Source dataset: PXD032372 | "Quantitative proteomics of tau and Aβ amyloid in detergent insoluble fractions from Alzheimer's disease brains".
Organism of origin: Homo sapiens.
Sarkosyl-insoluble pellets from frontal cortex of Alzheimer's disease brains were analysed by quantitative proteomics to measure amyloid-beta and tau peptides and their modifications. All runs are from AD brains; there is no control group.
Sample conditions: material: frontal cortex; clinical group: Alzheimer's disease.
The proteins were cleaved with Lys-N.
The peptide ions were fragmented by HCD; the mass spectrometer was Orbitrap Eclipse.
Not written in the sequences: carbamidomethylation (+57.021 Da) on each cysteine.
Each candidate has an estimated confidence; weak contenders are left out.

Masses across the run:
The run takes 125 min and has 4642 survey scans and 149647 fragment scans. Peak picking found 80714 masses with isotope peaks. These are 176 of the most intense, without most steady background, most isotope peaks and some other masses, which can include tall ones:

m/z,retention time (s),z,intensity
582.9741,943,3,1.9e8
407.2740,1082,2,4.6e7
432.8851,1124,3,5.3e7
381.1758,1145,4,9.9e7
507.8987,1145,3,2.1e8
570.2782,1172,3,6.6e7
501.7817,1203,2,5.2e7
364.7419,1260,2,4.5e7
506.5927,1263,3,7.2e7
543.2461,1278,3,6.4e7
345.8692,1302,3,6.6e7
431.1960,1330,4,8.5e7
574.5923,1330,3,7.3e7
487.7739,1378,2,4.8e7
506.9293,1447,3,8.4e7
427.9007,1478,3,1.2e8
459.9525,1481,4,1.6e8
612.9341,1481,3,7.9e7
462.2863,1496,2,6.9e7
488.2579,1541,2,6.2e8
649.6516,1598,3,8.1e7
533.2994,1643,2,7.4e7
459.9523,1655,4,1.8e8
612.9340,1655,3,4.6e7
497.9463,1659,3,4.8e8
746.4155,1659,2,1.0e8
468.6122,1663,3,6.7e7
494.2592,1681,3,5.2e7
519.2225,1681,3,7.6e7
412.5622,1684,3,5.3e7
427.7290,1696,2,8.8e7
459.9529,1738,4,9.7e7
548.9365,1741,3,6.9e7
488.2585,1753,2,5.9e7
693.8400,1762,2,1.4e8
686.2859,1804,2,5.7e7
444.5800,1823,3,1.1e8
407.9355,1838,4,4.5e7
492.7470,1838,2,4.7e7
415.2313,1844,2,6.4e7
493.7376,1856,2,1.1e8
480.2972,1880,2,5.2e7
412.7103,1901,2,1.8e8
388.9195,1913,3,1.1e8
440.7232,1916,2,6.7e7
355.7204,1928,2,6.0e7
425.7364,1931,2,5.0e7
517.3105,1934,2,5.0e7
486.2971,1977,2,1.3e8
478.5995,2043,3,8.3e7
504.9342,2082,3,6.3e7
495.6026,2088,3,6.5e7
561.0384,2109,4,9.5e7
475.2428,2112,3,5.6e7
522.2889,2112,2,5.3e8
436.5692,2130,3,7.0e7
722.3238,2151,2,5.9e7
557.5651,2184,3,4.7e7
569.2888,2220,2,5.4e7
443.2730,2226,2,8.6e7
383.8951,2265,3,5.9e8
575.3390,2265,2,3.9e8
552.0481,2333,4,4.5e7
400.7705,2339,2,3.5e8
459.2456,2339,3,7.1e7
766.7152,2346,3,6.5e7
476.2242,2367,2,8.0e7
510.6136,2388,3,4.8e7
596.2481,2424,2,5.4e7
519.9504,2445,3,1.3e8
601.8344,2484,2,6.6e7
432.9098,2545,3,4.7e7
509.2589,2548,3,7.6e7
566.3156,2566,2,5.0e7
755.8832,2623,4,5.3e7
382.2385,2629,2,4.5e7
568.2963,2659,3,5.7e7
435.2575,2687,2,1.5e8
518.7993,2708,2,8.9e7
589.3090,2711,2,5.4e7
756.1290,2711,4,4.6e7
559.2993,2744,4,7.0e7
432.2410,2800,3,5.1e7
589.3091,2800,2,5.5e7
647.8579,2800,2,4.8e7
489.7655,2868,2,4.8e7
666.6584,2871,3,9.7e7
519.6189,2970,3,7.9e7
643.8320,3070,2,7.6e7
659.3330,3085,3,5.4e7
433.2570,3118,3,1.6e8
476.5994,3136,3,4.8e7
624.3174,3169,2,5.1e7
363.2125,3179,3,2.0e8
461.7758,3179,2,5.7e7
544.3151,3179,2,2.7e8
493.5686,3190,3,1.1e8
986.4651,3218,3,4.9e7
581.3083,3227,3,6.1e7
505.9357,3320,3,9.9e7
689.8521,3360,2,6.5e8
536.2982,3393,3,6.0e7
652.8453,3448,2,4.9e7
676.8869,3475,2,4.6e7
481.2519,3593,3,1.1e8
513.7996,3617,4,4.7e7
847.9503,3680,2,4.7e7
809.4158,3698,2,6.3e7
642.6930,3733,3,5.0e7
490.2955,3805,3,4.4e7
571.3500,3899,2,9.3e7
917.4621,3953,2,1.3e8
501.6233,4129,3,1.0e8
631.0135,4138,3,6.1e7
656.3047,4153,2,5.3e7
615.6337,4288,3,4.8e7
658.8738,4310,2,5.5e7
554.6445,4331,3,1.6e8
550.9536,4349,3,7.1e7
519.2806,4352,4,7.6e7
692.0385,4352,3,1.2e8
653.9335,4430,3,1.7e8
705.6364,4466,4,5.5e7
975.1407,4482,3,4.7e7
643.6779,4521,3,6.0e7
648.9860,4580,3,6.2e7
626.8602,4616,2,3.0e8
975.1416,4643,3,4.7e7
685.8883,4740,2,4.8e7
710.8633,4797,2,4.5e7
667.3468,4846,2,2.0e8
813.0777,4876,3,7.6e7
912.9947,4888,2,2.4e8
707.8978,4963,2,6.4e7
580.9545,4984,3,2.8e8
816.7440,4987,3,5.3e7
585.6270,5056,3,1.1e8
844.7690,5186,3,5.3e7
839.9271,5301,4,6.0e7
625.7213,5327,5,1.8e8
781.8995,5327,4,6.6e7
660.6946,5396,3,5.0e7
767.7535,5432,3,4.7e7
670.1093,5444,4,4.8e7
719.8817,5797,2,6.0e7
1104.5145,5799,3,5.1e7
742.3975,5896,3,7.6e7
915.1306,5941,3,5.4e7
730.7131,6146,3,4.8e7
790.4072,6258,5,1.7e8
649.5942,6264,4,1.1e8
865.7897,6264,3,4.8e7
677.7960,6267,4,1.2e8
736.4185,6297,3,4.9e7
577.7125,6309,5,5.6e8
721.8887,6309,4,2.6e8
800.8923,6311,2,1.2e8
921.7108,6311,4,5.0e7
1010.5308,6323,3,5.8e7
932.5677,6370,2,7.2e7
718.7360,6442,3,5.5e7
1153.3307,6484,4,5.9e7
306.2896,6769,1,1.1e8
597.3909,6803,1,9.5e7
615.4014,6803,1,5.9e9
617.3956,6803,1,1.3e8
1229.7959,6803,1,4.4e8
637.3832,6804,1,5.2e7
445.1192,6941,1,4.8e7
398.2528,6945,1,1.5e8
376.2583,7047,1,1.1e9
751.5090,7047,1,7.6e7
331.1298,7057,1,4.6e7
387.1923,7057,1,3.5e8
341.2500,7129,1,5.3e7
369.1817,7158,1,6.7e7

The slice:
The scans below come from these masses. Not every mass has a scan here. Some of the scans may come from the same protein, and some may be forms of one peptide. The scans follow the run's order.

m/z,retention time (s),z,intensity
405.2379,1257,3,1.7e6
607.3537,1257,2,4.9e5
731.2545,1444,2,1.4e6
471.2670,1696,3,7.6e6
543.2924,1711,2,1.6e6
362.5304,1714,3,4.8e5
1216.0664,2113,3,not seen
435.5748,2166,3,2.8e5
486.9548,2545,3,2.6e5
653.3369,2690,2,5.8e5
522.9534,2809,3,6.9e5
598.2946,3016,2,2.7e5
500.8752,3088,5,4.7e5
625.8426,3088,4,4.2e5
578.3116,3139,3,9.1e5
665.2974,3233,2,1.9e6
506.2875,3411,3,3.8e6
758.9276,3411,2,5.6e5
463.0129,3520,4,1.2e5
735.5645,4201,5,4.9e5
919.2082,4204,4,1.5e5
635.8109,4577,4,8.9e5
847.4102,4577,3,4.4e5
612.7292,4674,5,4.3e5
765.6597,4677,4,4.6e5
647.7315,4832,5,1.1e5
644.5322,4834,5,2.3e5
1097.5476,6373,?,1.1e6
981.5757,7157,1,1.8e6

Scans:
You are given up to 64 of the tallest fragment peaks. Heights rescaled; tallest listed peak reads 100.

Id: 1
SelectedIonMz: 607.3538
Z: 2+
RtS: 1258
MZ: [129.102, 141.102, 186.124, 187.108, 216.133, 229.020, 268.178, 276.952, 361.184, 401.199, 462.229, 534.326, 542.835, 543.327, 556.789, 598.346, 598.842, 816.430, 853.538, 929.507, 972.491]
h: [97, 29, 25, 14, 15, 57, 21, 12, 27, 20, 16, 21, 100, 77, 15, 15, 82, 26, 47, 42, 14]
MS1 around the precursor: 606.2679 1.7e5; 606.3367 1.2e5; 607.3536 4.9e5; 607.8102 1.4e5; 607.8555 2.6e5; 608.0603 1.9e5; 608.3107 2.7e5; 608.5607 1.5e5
Peptide: KRIAVVGEGRE, highly likely
From: WD repeat-containing protein 1 (WDR1, O75083)
Marked peaks: b2-NH3 at 268.18, y3 at 361.18, precursor-H2O^2+ at 598.35, precursor-NH3^2+ at 598.84, y8 at 816.43, b8 at 853.54, y9 at 929.51

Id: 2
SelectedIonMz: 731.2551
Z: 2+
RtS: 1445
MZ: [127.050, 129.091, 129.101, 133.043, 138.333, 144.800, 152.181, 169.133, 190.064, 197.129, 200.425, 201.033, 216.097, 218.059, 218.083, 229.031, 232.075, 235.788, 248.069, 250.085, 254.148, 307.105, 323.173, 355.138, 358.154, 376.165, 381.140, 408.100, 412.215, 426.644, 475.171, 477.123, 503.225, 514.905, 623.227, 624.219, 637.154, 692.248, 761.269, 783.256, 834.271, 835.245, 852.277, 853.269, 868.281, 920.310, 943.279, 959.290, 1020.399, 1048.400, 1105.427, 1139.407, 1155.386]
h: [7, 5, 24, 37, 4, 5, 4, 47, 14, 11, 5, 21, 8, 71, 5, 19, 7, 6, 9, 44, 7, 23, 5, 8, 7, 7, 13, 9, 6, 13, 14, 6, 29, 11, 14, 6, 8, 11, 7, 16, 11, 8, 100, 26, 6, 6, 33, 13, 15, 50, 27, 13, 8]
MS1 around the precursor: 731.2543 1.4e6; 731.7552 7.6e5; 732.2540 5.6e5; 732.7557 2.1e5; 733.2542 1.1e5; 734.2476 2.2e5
Peptide: KSCCSCCPVGCS, highly likely
From: Metallothionein-1F (MT1F, P04733)
Marked peaks: imm(C(cam)) at 133.04, y2-H2O at 248.07, b3-H2O at 358.15, b3 at 376.17, b5 at 623.23, b6 at 783.26, b7 at 943.28, b9 at 1139.41

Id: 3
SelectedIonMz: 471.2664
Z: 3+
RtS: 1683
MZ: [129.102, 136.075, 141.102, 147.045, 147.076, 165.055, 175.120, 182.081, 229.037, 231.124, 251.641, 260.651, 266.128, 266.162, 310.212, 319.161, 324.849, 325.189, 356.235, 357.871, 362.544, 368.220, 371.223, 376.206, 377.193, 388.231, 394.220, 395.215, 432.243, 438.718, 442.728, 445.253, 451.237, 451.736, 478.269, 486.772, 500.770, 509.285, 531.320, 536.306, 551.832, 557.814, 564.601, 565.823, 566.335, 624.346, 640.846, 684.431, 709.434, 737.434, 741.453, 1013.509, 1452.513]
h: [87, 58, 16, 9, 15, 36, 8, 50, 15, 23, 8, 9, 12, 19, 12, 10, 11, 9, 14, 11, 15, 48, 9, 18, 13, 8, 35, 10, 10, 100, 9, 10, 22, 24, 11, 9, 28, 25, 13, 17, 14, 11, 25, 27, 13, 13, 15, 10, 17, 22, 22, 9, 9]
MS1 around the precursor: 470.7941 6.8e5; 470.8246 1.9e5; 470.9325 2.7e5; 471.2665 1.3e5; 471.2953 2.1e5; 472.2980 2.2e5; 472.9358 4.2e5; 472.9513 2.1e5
Peptide: unknown

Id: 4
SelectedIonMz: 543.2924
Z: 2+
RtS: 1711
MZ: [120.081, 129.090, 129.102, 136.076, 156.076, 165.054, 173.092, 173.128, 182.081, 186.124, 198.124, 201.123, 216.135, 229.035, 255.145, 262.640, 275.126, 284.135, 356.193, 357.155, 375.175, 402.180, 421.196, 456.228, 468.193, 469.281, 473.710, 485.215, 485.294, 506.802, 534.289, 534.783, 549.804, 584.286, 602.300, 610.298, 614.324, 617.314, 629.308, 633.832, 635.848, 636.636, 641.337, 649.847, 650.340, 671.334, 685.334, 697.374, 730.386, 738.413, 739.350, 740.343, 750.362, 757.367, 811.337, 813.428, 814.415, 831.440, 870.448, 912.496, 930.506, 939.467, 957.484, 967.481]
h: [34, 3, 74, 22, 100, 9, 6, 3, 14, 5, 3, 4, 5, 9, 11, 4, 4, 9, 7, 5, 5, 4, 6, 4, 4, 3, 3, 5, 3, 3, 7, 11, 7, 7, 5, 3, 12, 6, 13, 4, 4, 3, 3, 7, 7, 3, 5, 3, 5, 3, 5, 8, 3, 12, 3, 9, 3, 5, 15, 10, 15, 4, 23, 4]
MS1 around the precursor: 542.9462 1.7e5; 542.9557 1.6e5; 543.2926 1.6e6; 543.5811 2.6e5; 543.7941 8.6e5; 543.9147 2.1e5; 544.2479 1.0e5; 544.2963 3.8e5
Peptide: KSIQCLTVH, almost certain
From: WD repeat-containing protein 1 (WDR1, O75083)
Marked peaks: y1 at 156.08, int SI-CO at 173.13, b2-H2O at 198.12, int SI at 201.12, b2 at 216.14, y2 at 255.15, y3 at 356.19, int IQC at 402.18, y4 at 469.28, precursor-H2O^2+ at 534.29, precursor-NH3^2+ at 534.78, b5 at 617.31, y5 at 629.31, b6 at 730.39, y6-H2O at 739.35, y6-NH3 at 740.34, y6 at 757.37, b7-H2O at 813.43, b7-NH3 at 814.42, b7 at 831.44, y7 at 870.45, b8-H2O at 912.50, b8 at 930.51, y8-H2O at 939.47, y8 at 957.48

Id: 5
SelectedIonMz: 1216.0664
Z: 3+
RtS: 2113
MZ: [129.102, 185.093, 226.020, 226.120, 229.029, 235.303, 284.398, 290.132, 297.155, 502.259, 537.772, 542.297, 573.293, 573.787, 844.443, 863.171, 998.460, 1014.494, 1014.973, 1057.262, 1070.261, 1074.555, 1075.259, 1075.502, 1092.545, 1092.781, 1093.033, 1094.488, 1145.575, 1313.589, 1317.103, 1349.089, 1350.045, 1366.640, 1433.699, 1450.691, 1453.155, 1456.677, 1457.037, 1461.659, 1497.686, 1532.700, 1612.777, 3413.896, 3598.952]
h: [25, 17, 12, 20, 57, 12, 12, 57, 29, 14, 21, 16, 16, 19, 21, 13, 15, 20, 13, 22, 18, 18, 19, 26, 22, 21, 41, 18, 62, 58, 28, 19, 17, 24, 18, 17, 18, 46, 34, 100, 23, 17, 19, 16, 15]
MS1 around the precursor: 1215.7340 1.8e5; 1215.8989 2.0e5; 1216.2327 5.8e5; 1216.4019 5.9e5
Peptide: unidentified

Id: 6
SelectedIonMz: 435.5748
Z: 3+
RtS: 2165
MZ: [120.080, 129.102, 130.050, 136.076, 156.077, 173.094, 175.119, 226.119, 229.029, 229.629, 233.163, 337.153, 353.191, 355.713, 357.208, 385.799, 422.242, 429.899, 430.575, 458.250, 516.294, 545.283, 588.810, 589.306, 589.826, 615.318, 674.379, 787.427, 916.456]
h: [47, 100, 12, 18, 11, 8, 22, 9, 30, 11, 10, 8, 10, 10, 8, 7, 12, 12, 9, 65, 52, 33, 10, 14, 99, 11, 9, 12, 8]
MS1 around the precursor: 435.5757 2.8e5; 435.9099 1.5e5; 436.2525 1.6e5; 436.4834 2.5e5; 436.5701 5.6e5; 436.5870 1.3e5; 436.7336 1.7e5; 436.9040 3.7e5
Peptide: KFLENKSPWR, almost certain
From: NADH dehydrogenase [ubiquinone] 1 beta subcomplex subunit 6 (NDUFB6, O95139)
Marked peaks: imm(F) at 120.08, y1 at 175.12, y3^2+ at 229.63, precursor-NH3^3+ at 429.90, y3 at 458.25, y4 at 545.28, y9^2+ at 588.81, b5-NH3 at 615.32, y6 at 787.43, y7 at 916.46

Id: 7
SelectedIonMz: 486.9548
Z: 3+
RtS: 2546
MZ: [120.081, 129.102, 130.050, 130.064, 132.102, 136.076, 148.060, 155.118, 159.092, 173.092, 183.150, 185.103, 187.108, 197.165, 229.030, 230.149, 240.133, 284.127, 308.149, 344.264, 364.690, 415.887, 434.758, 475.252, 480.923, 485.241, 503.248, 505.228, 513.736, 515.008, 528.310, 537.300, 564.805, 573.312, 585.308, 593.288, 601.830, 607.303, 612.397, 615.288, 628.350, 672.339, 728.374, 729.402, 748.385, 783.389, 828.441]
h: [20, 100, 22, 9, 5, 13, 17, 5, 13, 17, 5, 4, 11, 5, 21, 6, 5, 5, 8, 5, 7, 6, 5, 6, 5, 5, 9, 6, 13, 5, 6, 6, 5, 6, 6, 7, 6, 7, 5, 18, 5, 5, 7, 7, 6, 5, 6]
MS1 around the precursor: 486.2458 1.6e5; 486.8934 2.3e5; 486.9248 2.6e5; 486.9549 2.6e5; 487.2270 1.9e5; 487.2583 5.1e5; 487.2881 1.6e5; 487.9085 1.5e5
Peptide: unidentified

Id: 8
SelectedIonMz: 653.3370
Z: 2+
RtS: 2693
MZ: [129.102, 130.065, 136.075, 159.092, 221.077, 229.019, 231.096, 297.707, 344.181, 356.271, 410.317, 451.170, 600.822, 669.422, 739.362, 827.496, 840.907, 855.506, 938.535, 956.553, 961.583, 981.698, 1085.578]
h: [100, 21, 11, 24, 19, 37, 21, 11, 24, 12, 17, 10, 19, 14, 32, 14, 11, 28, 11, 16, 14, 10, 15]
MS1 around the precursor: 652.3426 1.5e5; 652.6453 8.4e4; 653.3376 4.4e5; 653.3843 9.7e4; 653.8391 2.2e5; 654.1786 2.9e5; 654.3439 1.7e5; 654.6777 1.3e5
Peptide: KIKDIAWTEDS, almost certain
From: WD repeat-containing protein 1 (WDR1, O75083)
Marked peaks: imm(W) at 159.09, y2 at 221.08, y4 at 451.17, b10^2+ at 600.82, b6 at 669.42, b7 at 855.51, b8-H2O at 938.54, b8 at 956.55, b9 at 1085.58

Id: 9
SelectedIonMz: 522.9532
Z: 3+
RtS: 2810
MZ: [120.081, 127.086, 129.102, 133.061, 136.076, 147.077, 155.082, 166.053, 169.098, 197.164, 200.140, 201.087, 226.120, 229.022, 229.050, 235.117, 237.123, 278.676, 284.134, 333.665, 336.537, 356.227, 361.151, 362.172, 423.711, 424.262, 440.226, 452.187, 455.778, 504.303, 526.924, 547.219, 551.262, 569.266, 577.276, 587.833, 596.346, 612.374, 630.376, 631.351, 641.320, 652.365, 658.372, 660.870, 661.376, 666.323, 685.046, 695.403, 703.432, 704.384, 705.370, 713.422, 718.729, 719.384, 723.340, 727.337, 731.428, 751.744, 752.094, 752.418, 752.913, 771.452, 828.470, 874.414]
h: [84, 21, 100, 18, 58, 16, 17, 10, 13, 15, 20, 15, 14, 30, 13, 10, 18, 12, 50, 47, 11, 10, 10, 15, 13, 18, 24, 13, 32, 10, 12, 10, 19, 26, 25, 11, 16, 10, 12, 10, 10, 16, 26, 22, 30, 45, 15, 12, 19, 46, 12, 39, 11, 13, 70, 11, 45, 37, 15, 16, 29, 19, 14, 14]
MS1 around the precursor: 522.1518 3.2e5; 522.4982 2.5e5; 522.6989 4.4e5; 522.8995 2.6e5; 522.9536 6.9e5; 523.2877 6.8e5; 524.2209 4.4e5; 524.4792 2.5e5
Peptide: KILSTSTIGPEGVHQ, almost certain
From: Isoform 6 of PALM2-AKAP2 fusion protein (PALM2AKAP2, Q9Y2D5-8) (or a close relative)
Marked peaks: y1 at 147.08, y2 at 284.13, y6^2+ at 333.67, y7^2+ at 362.17, y4 at 440.23, y5-H2O at 551.26, y5 at 569.27, b6-H2O at 612.37, b6 at 630.38, y6 at 666.32, a7 at 703.43, b7-H2O at 713.42, y7 at 723.34, b7 at 731.43

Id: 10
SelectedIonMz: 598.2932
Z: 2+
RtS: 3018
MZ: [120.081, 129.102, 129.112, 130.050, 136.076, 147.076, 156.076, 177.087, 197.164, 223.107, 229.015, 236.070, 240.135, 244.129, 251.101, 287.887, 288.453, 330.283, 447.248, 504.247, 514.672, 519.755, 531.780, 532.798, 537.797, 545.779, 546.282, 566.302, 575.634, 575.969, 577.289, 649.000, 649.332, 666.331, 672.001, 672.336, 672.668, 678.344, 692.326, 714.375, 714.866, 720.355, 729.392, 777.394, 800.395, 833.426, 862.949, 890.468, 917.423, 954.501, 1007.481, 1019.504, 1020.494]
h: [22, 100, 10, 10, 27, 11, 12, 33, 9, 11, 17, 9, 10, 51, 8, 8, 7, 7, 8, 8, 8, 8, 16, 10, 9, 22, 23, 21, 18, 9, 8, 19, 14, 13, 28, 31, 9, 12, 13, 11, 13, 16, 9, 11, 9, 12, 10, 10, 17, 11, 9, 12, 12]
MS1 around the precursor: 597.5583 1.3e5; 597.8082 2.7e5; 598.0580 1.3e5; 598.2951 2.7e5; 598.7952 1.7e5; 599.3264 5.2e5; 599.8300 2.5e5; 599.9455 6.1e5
Peptide: KYIEDAIGESA, highly likely
From: Vesicular glutamate transporter 1 (SLC17A7, Q9P2U7)
Marked peaks: imm(Y) at 136.08, y2 at 177.09, b5 at 649.33, b6 at 720.36, b7 at 833.43, b8 at 890.47, b9 at 1019.50

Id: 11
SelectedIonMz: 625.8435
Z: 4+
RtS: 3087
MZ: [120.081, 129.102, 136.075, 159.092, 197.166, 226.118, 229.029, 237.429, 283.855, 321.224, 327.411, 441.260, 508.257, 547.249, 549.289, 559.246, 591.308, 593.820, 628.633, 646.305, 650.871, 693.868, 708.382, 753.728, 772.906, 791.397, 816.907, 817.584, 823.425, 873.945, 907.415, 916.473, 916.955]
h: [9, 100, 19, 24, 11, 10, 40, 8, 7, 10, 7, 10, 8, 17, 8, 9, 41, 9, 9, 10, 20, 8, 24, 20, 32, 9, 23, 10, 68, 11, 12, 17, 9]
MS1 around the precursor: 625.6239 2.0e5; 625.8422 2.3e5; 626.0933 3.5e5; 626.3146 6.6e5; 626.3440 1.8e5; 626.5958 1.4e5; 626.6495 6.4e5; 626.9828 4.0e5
Peptide: KIKDIAWTEDSKRIAVVGEGRE, highly likely
From: WD repeat-containing protein 1 (WDR1, O75083)
Marked peaks: imm(W) at 159.09, y5 at 547.25, y15^3+ at 549.29, y21^4+ at 593.82, y12^2+ at 650.87, b12^2+ at 708.38, y20^3+ at 753.73, y14^2+ at 772.91, y15^2+ at 823.43, y16^2+ at 916.47

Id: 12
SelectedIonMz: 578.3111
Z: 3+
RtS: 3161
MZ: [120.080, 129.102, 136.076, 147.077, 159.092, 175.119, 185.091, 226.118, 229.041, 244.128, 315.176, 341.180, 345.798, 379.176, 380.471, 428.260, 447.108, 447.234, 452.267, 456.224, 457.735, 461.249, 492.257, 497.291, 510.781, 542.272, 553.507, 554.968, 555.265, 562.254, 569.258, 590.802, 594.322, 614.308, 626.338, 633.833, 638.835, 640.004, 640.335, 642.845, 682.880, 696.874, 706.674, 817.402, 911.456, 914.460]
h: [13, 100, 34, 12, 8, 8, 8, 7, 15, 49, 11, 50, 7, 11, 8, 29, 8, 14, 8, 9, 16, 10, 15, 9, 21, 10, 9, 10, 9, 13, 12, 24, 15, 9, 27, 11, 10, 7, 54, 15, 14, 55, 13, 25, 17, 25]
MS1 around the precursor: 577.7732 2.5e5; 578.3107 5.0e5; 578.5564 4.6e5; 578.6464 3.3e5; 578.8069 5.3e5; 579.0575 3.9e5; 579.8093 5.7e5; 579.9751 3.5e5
Peptide: KDQELSPREPVLPPQ, almost certain
From: NADH dehydrogenase [ubiquinone] 1 beta subcomplex subunit 6 (NDUFB6, O95139)
Marked peaks: y1 at 147.08, b2-H2O at 226.12, b2 at 244.13, y3 at 341.18, b9^2+ at 542.27, b10^2+ at 590.80, b5 at 614.31, b11^2+ at 640.34, b12^2+ at 696.87

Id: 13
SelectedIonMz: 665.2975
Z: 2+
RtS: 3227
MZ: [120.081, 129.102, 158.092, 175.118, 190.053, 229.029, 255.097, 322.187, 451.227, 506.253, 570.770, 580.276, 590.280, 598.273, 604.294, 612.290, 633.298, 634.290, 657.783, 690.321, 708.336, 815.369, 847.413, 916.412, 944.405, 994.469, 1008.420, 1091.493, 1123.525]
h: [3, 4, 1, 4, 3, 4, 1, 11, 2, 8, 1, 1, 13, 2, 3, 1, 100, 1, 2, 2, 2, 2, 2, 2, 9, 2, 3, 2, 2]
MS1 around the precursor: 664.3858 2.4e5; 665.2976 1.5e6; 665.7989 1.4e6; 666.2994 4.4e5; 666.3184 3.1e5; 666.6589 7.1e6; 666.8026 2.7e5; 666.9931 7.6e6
Peptide: [Acetyl]-M[Oxidation]EFRQEEFR, almost certain
From: Vesicular glutamate transporter 1 (SLC17A7, Q9P2U7)
Marked peaks: imm(F) at 120.08, y1-NH3 at 158.09, y1 at 175.12, b1 at 190.05, b2-CH4SO at 255.10, y2 at 322.19, y3 at 451.23, y7^2+ at 506.25, y8^2+ at 570.77, y4 at 580.28, precursor-CH4SO^2+ at 633.30, y5-H2O at 690.32, y5 at 708.34, b6-CH4SO at 815.37, y6-NH3 at 847.41, b7-CH4SO at 944.41, y7-NH3 at 994.47, b7 at 1008.42, y8-NH3 at 1123.53

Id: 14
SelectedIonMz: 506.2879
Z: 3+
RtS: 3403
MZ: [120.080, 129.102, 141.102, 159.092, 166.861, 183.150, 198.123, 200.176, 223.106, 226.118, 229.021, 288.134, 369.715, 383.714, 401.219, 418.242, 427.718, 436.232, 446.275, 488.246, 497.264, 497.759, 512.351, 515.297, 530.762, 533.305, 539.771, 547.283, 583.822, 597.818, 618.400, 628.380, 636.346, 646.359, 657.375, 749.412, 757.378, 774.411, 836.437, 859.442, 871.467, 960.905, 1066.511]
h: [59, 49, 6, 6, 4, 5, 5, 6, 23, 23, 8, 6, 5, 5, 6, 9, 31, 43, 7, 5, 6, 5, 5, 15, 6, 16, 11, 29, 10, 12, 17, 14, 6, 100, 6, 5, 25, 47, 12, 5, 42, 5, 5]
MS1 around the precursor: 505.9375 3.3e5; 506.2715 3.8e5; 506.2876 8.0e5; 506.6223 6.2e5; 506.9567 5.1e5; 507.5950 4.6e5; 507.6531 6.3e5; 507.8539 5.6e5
Peptide: KVFASLPQVERGVS, almost certain
From: WD repeat-containing protein 1 (WDR1, O75083)
Marked peaks: imm(F) at 120.08, int PQ-CO at 198.12, a2 at 200.18, int PQ at 226.12, y4-NH3 at 401.22, y4 at 418.24, y8-NH3^2+ at 427.72, y8^2+ at 436.23, b4 at 446.28, b5-H2O at 515.30, b5 at 533.31, y5 at 547.28, b6-H2O at 628.38, y12-H2O^2+ at 636.35, y6 at 646.36, y7-NH3 at 757.38, y7 at 774.41, y8 at 871.47

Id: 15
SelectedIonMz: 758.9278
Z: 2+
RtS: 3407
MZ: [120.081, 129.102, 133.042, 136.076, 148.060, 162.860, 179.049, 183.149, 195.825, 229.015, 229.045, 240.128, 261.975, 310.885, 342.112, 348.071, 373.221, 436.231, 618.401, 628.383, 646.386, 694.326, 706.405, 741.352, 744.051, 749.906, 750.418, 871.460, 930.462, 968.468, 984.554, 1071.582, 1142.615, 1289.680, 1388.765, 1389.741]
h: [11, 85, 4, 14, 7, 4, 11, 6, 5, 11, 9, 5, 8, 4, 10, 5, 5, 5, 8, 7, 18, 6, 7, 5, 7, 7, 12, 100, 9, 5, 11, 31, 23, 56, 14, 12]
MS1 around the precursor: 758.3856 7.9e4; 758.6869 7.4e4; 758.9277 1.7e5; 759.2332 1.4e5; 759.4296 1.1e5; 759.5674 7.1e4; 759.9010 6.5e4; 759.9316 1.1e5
Peptide: KVFASLPQVERGVS, almost certain
From: WD repeat-containing protein 1 (WDR1, O75083)
Marked peaks: imm(F) at 120.08, y8^2+ at 436.23, b6-H2O at 628.38, b6 at 646.39, b13^2+ at 706.41, precursor-NH3^2+ at 750.42, y8 at 871.46, y9 at 984.55, y10 at 1071.58, y11 at 1142.62, y12 at 1289.68, y13 at 1388.77

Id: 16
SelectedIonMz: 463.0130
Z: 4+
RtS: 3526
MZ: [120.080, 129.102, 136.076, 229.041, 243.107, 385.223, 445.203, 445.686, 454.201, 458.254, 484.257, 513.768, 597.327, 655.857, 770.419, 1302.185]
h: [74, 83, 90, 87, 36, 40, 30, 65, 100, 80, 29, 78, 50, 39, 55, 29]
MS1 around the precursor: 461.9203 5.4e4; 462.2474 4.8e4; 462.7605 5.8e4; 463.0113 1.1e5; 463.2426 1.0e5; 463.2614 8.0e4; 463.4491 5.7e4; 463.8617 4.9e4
Peptide: KRQQLDEQILLLQHS, highly likely
From: Isoform 6 of PALM2-AKAP2 fusion protein (PALM2AKAP2, Q9Y2D5-8) (or a close relative)
Marked peaks: y2 at 243.11, b6^2+ at 385.22, y4 at 484.26, b8^2+ at 513.77, y5 at 597.33

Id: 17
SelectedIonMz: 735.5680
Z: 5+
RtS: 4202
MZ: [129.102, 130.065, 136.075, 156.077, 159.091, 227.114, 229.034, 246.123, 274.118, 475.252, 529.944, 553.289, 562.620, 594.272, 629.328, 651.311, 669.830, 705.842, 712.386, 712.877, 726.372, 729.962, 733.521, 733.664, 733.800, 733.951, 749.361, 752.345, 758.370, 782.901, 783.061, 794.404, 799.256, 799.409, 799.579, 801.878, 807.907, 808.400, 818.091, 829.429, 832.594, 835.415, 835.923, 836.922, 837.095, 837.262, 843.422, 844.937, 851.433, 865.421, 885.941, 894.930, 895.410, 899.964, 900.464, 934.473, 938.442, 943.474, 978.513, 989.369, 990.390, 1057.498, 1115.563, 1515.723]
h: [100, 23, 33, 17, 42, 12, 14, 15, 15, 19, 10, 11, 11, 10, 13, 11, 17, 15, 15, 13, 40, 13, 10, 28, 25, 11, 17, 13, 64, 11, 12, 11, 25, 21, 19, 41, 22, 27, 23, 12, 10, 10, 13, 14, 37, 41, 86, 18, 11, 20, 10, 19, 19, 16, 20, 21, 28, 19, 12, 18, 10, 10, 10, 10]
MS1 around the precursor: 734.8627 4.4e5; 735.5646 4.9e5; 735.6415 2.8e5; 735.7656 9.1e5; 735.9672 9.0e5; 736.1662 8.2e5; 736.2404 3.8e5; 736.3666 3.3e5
Peptide: KVCALGGSKAHDGGIYAISWSPDSTHLLSASGDKTS, highly likely
From: WD repeat-containing protein 1 (WDR1, O75083)
Marked peaks: imm(Y) at 136.08, imm(W) at 159.09, int SW-CO at 246.12, int SW at 274.12, b17^3+ at 562.62, y6 at 594.27, b19^3+ at 629.33, int PDSTHL at 651.31, b14^2+ at 669.83, b15^2+ at 726.37, y15-H2O^2+ at 749.36, y8 at 752.35, y15^2+ at 758.37, b16-NH3^2+ at 799.41, y16^2+ at 801.88, b16^2+ at 807.91, b17^2+ at 843.42, y9 at 865.42, y17^2+ at 894.93, b18^2+ at 899.96, b18^2+ iso1 at 900.46, b19-H2O^2+ at 934.47, y18^2+ at 938.44, b19^2+ at 943.47, y10 at 978.51, y11 at 1115.56, y15 at 1515.72

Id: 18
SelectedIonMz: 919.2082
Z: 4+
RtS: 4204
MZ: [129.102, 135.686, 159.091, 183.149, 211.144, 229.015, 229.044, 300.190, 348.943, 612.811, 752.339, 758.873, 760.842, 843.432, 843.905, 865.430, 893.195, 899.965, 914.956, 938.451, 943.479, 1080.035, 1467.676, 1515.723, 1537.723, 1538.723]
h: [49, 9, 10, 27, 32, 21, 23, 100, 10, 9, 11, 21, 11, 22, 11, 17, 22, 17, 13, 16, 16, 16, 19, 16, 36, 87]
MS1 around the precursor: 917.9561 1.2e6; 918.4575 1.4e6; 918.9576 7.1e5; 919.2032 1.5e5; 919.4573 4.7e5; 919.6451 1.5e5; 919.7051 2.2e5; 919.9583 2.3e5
Same neutral mass as scan 17, in a different charge state and at about the same time. Shared peaks include scan 17's b17^2+, b18^2+, b19^2+, y8, y9, y15 and y18^2+.
Peptide: KVCALGGSKAHDGGIYAISWSPDSTHLLSASGDKTS, about even
From: WD repeat-containing protein 1 (WDR1, O75083), if the peptide is right
Marked peaks: imm(W) at 159.09, b2-NH3 at 211.14, b12^2+ at 612.81, y8 at 752.34, b17^2+ at 843.43, y9 at 865.43, b18^2+ at 899.97, precursor-NH3^4+ at 914.96, y18^2+ at 938.45, b19^2+ at 943.48, b21^2+ at 1080.04, y15 at 1515.72

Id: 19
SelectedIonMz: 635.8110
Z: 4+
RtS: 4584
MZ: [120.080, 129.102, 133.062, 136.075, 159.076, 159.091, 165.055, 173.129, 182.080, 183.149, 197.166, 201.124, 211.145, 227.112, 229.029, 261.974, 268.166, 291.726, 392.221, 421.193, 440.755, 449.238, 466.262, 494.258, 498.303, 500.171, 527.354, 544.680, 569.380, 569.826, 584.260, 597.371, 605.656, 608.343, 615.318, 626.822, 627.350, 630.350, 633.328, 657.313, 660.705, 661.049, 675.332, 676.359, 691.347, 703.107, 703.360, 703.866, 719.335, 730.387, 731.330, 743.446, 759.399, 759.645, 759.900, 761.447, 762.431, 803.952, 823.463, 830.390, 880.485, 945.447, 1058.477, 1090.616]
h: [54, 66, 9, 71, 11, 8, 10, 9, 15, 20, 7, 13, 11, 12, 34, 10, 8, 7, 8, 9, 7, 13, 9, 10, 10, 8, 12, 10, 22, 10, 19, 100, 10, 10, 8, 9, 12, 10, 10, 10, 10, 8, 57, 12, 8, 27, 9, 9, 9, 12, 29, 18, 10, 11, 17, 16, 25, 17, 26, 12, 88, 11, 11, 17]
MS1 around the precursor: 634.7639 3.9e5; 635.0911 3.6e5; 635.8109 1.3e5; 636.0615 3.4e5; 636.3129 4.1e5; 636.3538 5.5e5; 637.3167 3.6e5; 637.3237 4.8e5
Peptide: KVVTVFSVADGYSENNVFYGHHA, highly likely
From: WD repeat-containing protein 1 (WDR1, O75083)
Marked peaks: imm(F) at 120.08, imm(Y) at 136.08, b2-NH3 at 211.15, y2 at 227.11, y4 at 421.19, b5 at 527.35, y5 at 584.26, y6 at 731.33, b7-H2O at 743.45, b7 at 761.45, y7 at 830.39, y9 at 1058.48

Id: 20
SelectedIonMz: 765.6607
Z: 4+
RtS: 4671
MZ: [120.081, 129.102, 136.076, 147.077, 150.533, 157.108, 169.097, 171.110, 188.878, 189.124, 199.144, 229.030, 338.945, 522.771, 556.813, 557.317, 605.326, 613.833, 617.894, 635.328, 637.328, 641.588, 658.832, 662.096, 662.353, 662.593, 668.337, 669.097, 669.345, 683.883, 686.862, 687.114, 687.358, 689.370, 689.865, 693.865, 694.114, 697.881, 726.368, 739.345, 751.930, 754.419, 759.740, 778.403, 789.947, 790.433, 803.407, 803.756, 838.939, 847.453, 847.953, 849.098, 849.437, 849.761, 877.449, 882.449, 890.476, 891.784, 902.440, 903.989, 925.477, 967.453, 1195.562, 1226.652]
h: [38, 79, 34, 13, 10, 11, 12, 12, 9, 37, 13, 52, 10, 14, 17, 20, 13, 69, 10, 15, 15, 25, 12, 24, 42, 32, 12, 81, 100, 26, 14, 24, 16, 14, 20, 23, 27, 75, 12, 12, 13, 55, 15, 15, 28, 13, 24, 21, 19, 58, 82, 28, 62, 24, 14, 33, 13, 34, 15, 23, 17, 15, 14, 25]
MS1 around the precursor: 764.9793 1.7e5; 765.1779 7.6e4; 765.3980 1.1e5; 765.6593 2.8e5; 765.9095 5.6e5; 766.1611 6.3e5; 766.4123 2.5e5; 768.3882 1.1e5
Peptide: KCVILRNIDNPALADIYTEHAHQVVVA, highly likely
From: WD repeat-containing protein 1 (WDR1, O75083)
Marked peaks: imm(Y) at 136.08, y2-H2O at 171.11, y2 at 189.12, b9^2+ at 556.81, b9^2+ iso1 at 557.32, b10-NH3^2+ at 605.33, b10^2+ at 613.83, b11^2+ at 662.35, b12-NH3^2+ at 689.37, b12-NH3^2+ iso1 at 689.87, b12^2+ at 697.88, b13^2+ at 754.42, b14^2+ at 789.95, b21^3+ at 803.41, b15-NH3^2+ at 838.94, b15^2+ at 847.45, b15^2+ iso1 at 847.95, b22^3+ at 849.10, b22^3+ iso1 at 849.44, b23^3+ at 891.78, b16^2+ at 903.99, b10 at 1226.65

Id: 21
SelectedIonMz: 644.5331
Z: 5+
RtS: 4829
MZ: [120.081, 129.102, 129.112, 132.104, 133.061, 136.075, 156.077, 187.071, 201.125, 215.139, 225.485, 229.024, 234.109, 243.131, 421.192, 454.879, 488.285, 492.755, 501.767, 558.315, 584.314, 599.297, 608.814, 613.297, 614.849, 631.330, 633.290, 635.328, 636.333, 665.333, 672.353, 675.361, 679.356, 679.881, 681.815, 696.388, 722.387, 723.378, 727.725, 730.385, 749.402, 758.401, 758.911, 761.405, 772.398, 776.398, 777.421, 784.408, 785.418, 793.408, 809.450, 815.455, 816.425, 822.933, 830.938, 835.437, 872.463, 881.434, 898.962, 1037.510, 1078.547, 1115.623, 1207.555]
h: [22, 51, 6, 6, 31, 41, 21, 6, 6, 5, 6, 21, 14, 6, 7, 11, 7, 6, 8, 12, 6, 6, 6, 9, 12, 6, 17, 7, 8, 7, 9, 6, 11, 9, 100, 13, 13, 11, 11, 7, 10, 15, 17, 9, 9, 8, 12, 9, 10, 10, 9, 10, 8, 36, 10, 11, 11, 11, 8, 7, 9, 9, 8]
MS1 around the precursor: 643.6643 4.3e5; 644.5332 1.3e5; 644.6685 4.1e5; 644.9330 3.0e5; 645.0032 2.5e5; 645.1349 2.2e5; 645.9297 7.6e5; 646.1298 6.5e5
Peptide: KSRIFPGDTILETGEVIPPMKEFPDQHH, highly likely
From: NADH dehydrogenase [ubiquinone] 1 beta subcomplex subunit 6 (NDUFB6, O95139)
Marked peaks: imm(F) at 120.08, imm(R) at 129.11, y1 at 156.08, y3 at 421.19, y11^3+ at 454.88, b9^2+ at 501.77, b10^2+ at 558.32, b11^2+ at 614.85, y10^2+ at 633.29, y11^2+ at 681.82, b14-H2O^2+ at 749.40, b14^2+ at 758.40, b15^2+ at 822.93, b16^2+ at 872.46, b10 at 1115.62

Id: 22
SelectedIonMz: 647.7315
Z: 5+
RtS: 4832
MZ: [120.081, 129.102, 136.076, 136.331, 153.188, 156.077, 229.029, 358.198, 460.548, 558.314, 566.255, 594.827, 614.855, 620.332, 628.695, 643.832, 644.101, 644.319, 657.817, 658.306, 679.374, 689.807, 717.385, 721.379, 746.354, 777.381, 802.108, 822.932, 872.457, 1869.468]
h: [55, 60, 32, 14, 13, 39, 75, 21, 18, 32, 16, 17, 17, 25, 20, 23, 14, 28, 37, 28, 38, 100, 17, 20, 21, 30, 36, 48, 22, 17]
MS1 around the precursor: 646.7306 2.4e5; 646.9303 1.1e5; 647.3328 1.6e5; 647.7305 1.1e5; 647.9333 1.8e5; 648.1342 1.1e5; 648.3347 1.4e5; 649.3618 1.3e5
Against scan 21, this peptide measures about 15.99 Da heavier. Recurring here: scan 21's b10^2+, b11^2+, b15^2+, b16^2+ and y1. Shifted by that mass, divided by the ion's charge: that scan's y11^2+ to 689.81.
Peptide: KSRIFPGDTILETGEVIPPM[Oxidation]KEFPDQHH, highly likely
From: NADH dehydrogenase [ubiquinone] 1 beta subcomplex subunit 6 (NDUFB6, O95139)
Marked peaks: imm(F) at 120.08, y1 at 156.08, b10^2+ at 558.31, b11^2+ at 614.86, precursor-NH3^5+ at 644.32, y11-CH4SO^2+ at 657.82, b12^2+ at 679.37, y11^2+ at 689.81, b13-NH3^2+ at 721.38, y12^2+ at 746.35, b15^2+ at 822.93, b16^2+ at 872.46

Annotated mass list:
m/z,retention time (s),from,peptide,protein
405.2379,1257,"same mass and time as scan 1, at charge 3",KRIAVVGEGRE,WDR1
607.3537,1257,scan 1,KRIAVVGEGRE,WDR1
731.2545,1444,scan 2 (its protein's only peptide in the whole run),KSCCSCCPVGCS,MT1F (rests on one peptide)
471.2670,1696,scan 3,no label,-
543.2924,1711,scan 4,KSIQCLTVH,WDR1
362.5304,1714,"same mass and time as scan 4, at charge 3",KSIQCLTVH,WDR1
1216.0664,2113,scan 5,no label,-
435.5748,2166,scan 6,KFLENKSPWR,NDUFB6
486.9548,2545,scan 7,no label,-
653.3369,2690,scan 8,KIKDIAWTEDS,WDR1
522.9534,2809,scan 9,KILSTSTIGPEGVHQ,PALM2AKAP2 (or a close relative)
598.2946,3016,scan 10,KYIEDAIGESA,SLC17A7
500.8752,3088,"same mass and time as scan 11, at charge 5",KIKDIAWTEDSKRIAVVGEGRE,WDR1
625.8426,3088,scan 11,KIKDIAWTEDSKRIAVVGEGRE,WDR1
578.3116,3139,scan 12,KDQELSPREPVLPPQ,NDUFB6
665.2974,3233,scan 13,[Acetyl]-M[Oxidation]EFRQEEFR,SLC17A7
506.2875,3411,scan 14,KVFASLPQVERGVS,WDR1
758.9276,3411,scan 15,KVFASLPQVERGVS,WDR1
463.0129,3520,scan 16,KRQQLDEQILLLQHS,PALM2AKAP2 (or a close relative)
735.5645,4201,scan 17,KVCALGGSKAHDGGIYAISWSPDSTHLLSASGDKTS,WDR1
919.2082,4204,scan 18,KVCALGGSKAHDGGIYAISWSPDSTHLLSASGDKTS (uncertain),"WDR1, if the peptide is right"
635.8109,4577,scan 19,KVVTVFSVADGYSENNVFYGHHA,WDR1
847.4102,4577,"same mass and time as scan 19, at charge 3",KVVTVFSVADGYSENNVFYGHHA,WDR1
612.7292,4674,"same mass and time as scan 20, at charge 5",KCVILRNIDNPALADIYTEHAHQVVVA,WDR1
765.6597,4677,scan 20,KCVILRNIDNPALADIYTEHAHQVVVA,WDR1
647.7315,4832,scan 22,KSRIFPGDTILETGEVIPPM[Oxidation]KEFPDQHH,NDUFB6
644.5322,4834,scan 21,KSRIFPGDTILETGEVIPPMKEFPDQHH,NDUFB6
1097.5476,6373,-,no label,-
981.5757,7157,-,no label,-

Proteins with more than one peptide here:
- Scans 1, 4, 8, 11, 14, 15, 17, 19 and 20: 8 peptides of WD repeat-containing protein 1 (WDR1, O75083). These scans cover residues 7-20, 38-64, 104-125, 223-258, 321-329 and 511-533 of its 606 residues. Scan 18 may belong here too.
- Scans 6, 12, 21 and 22: 3 peptides of NADH dehydrogenase [ubiquinone] 1 beta subcomplex subunit 6 (NDUFB6, O95139). These scans cover residues 24-38, 49-58 and 101-128 of its 128 residues.
- Scans 9 and 16: 2 peptides of Isoform 6 of PALM2-AKAP2 fusion protein (PALM2AKAP2, Q9Y2D5-8). These scans cover residues 27-41 and 184-198 of its 411 residues. Each could also come from a close relative.
- Scans 10 and 13: 2 peptides of Vesicular glutamate transporter 1 (SLC17A7, Q9P2U7). These scans cover residues 1-9 and 272-282 of its 560 residues.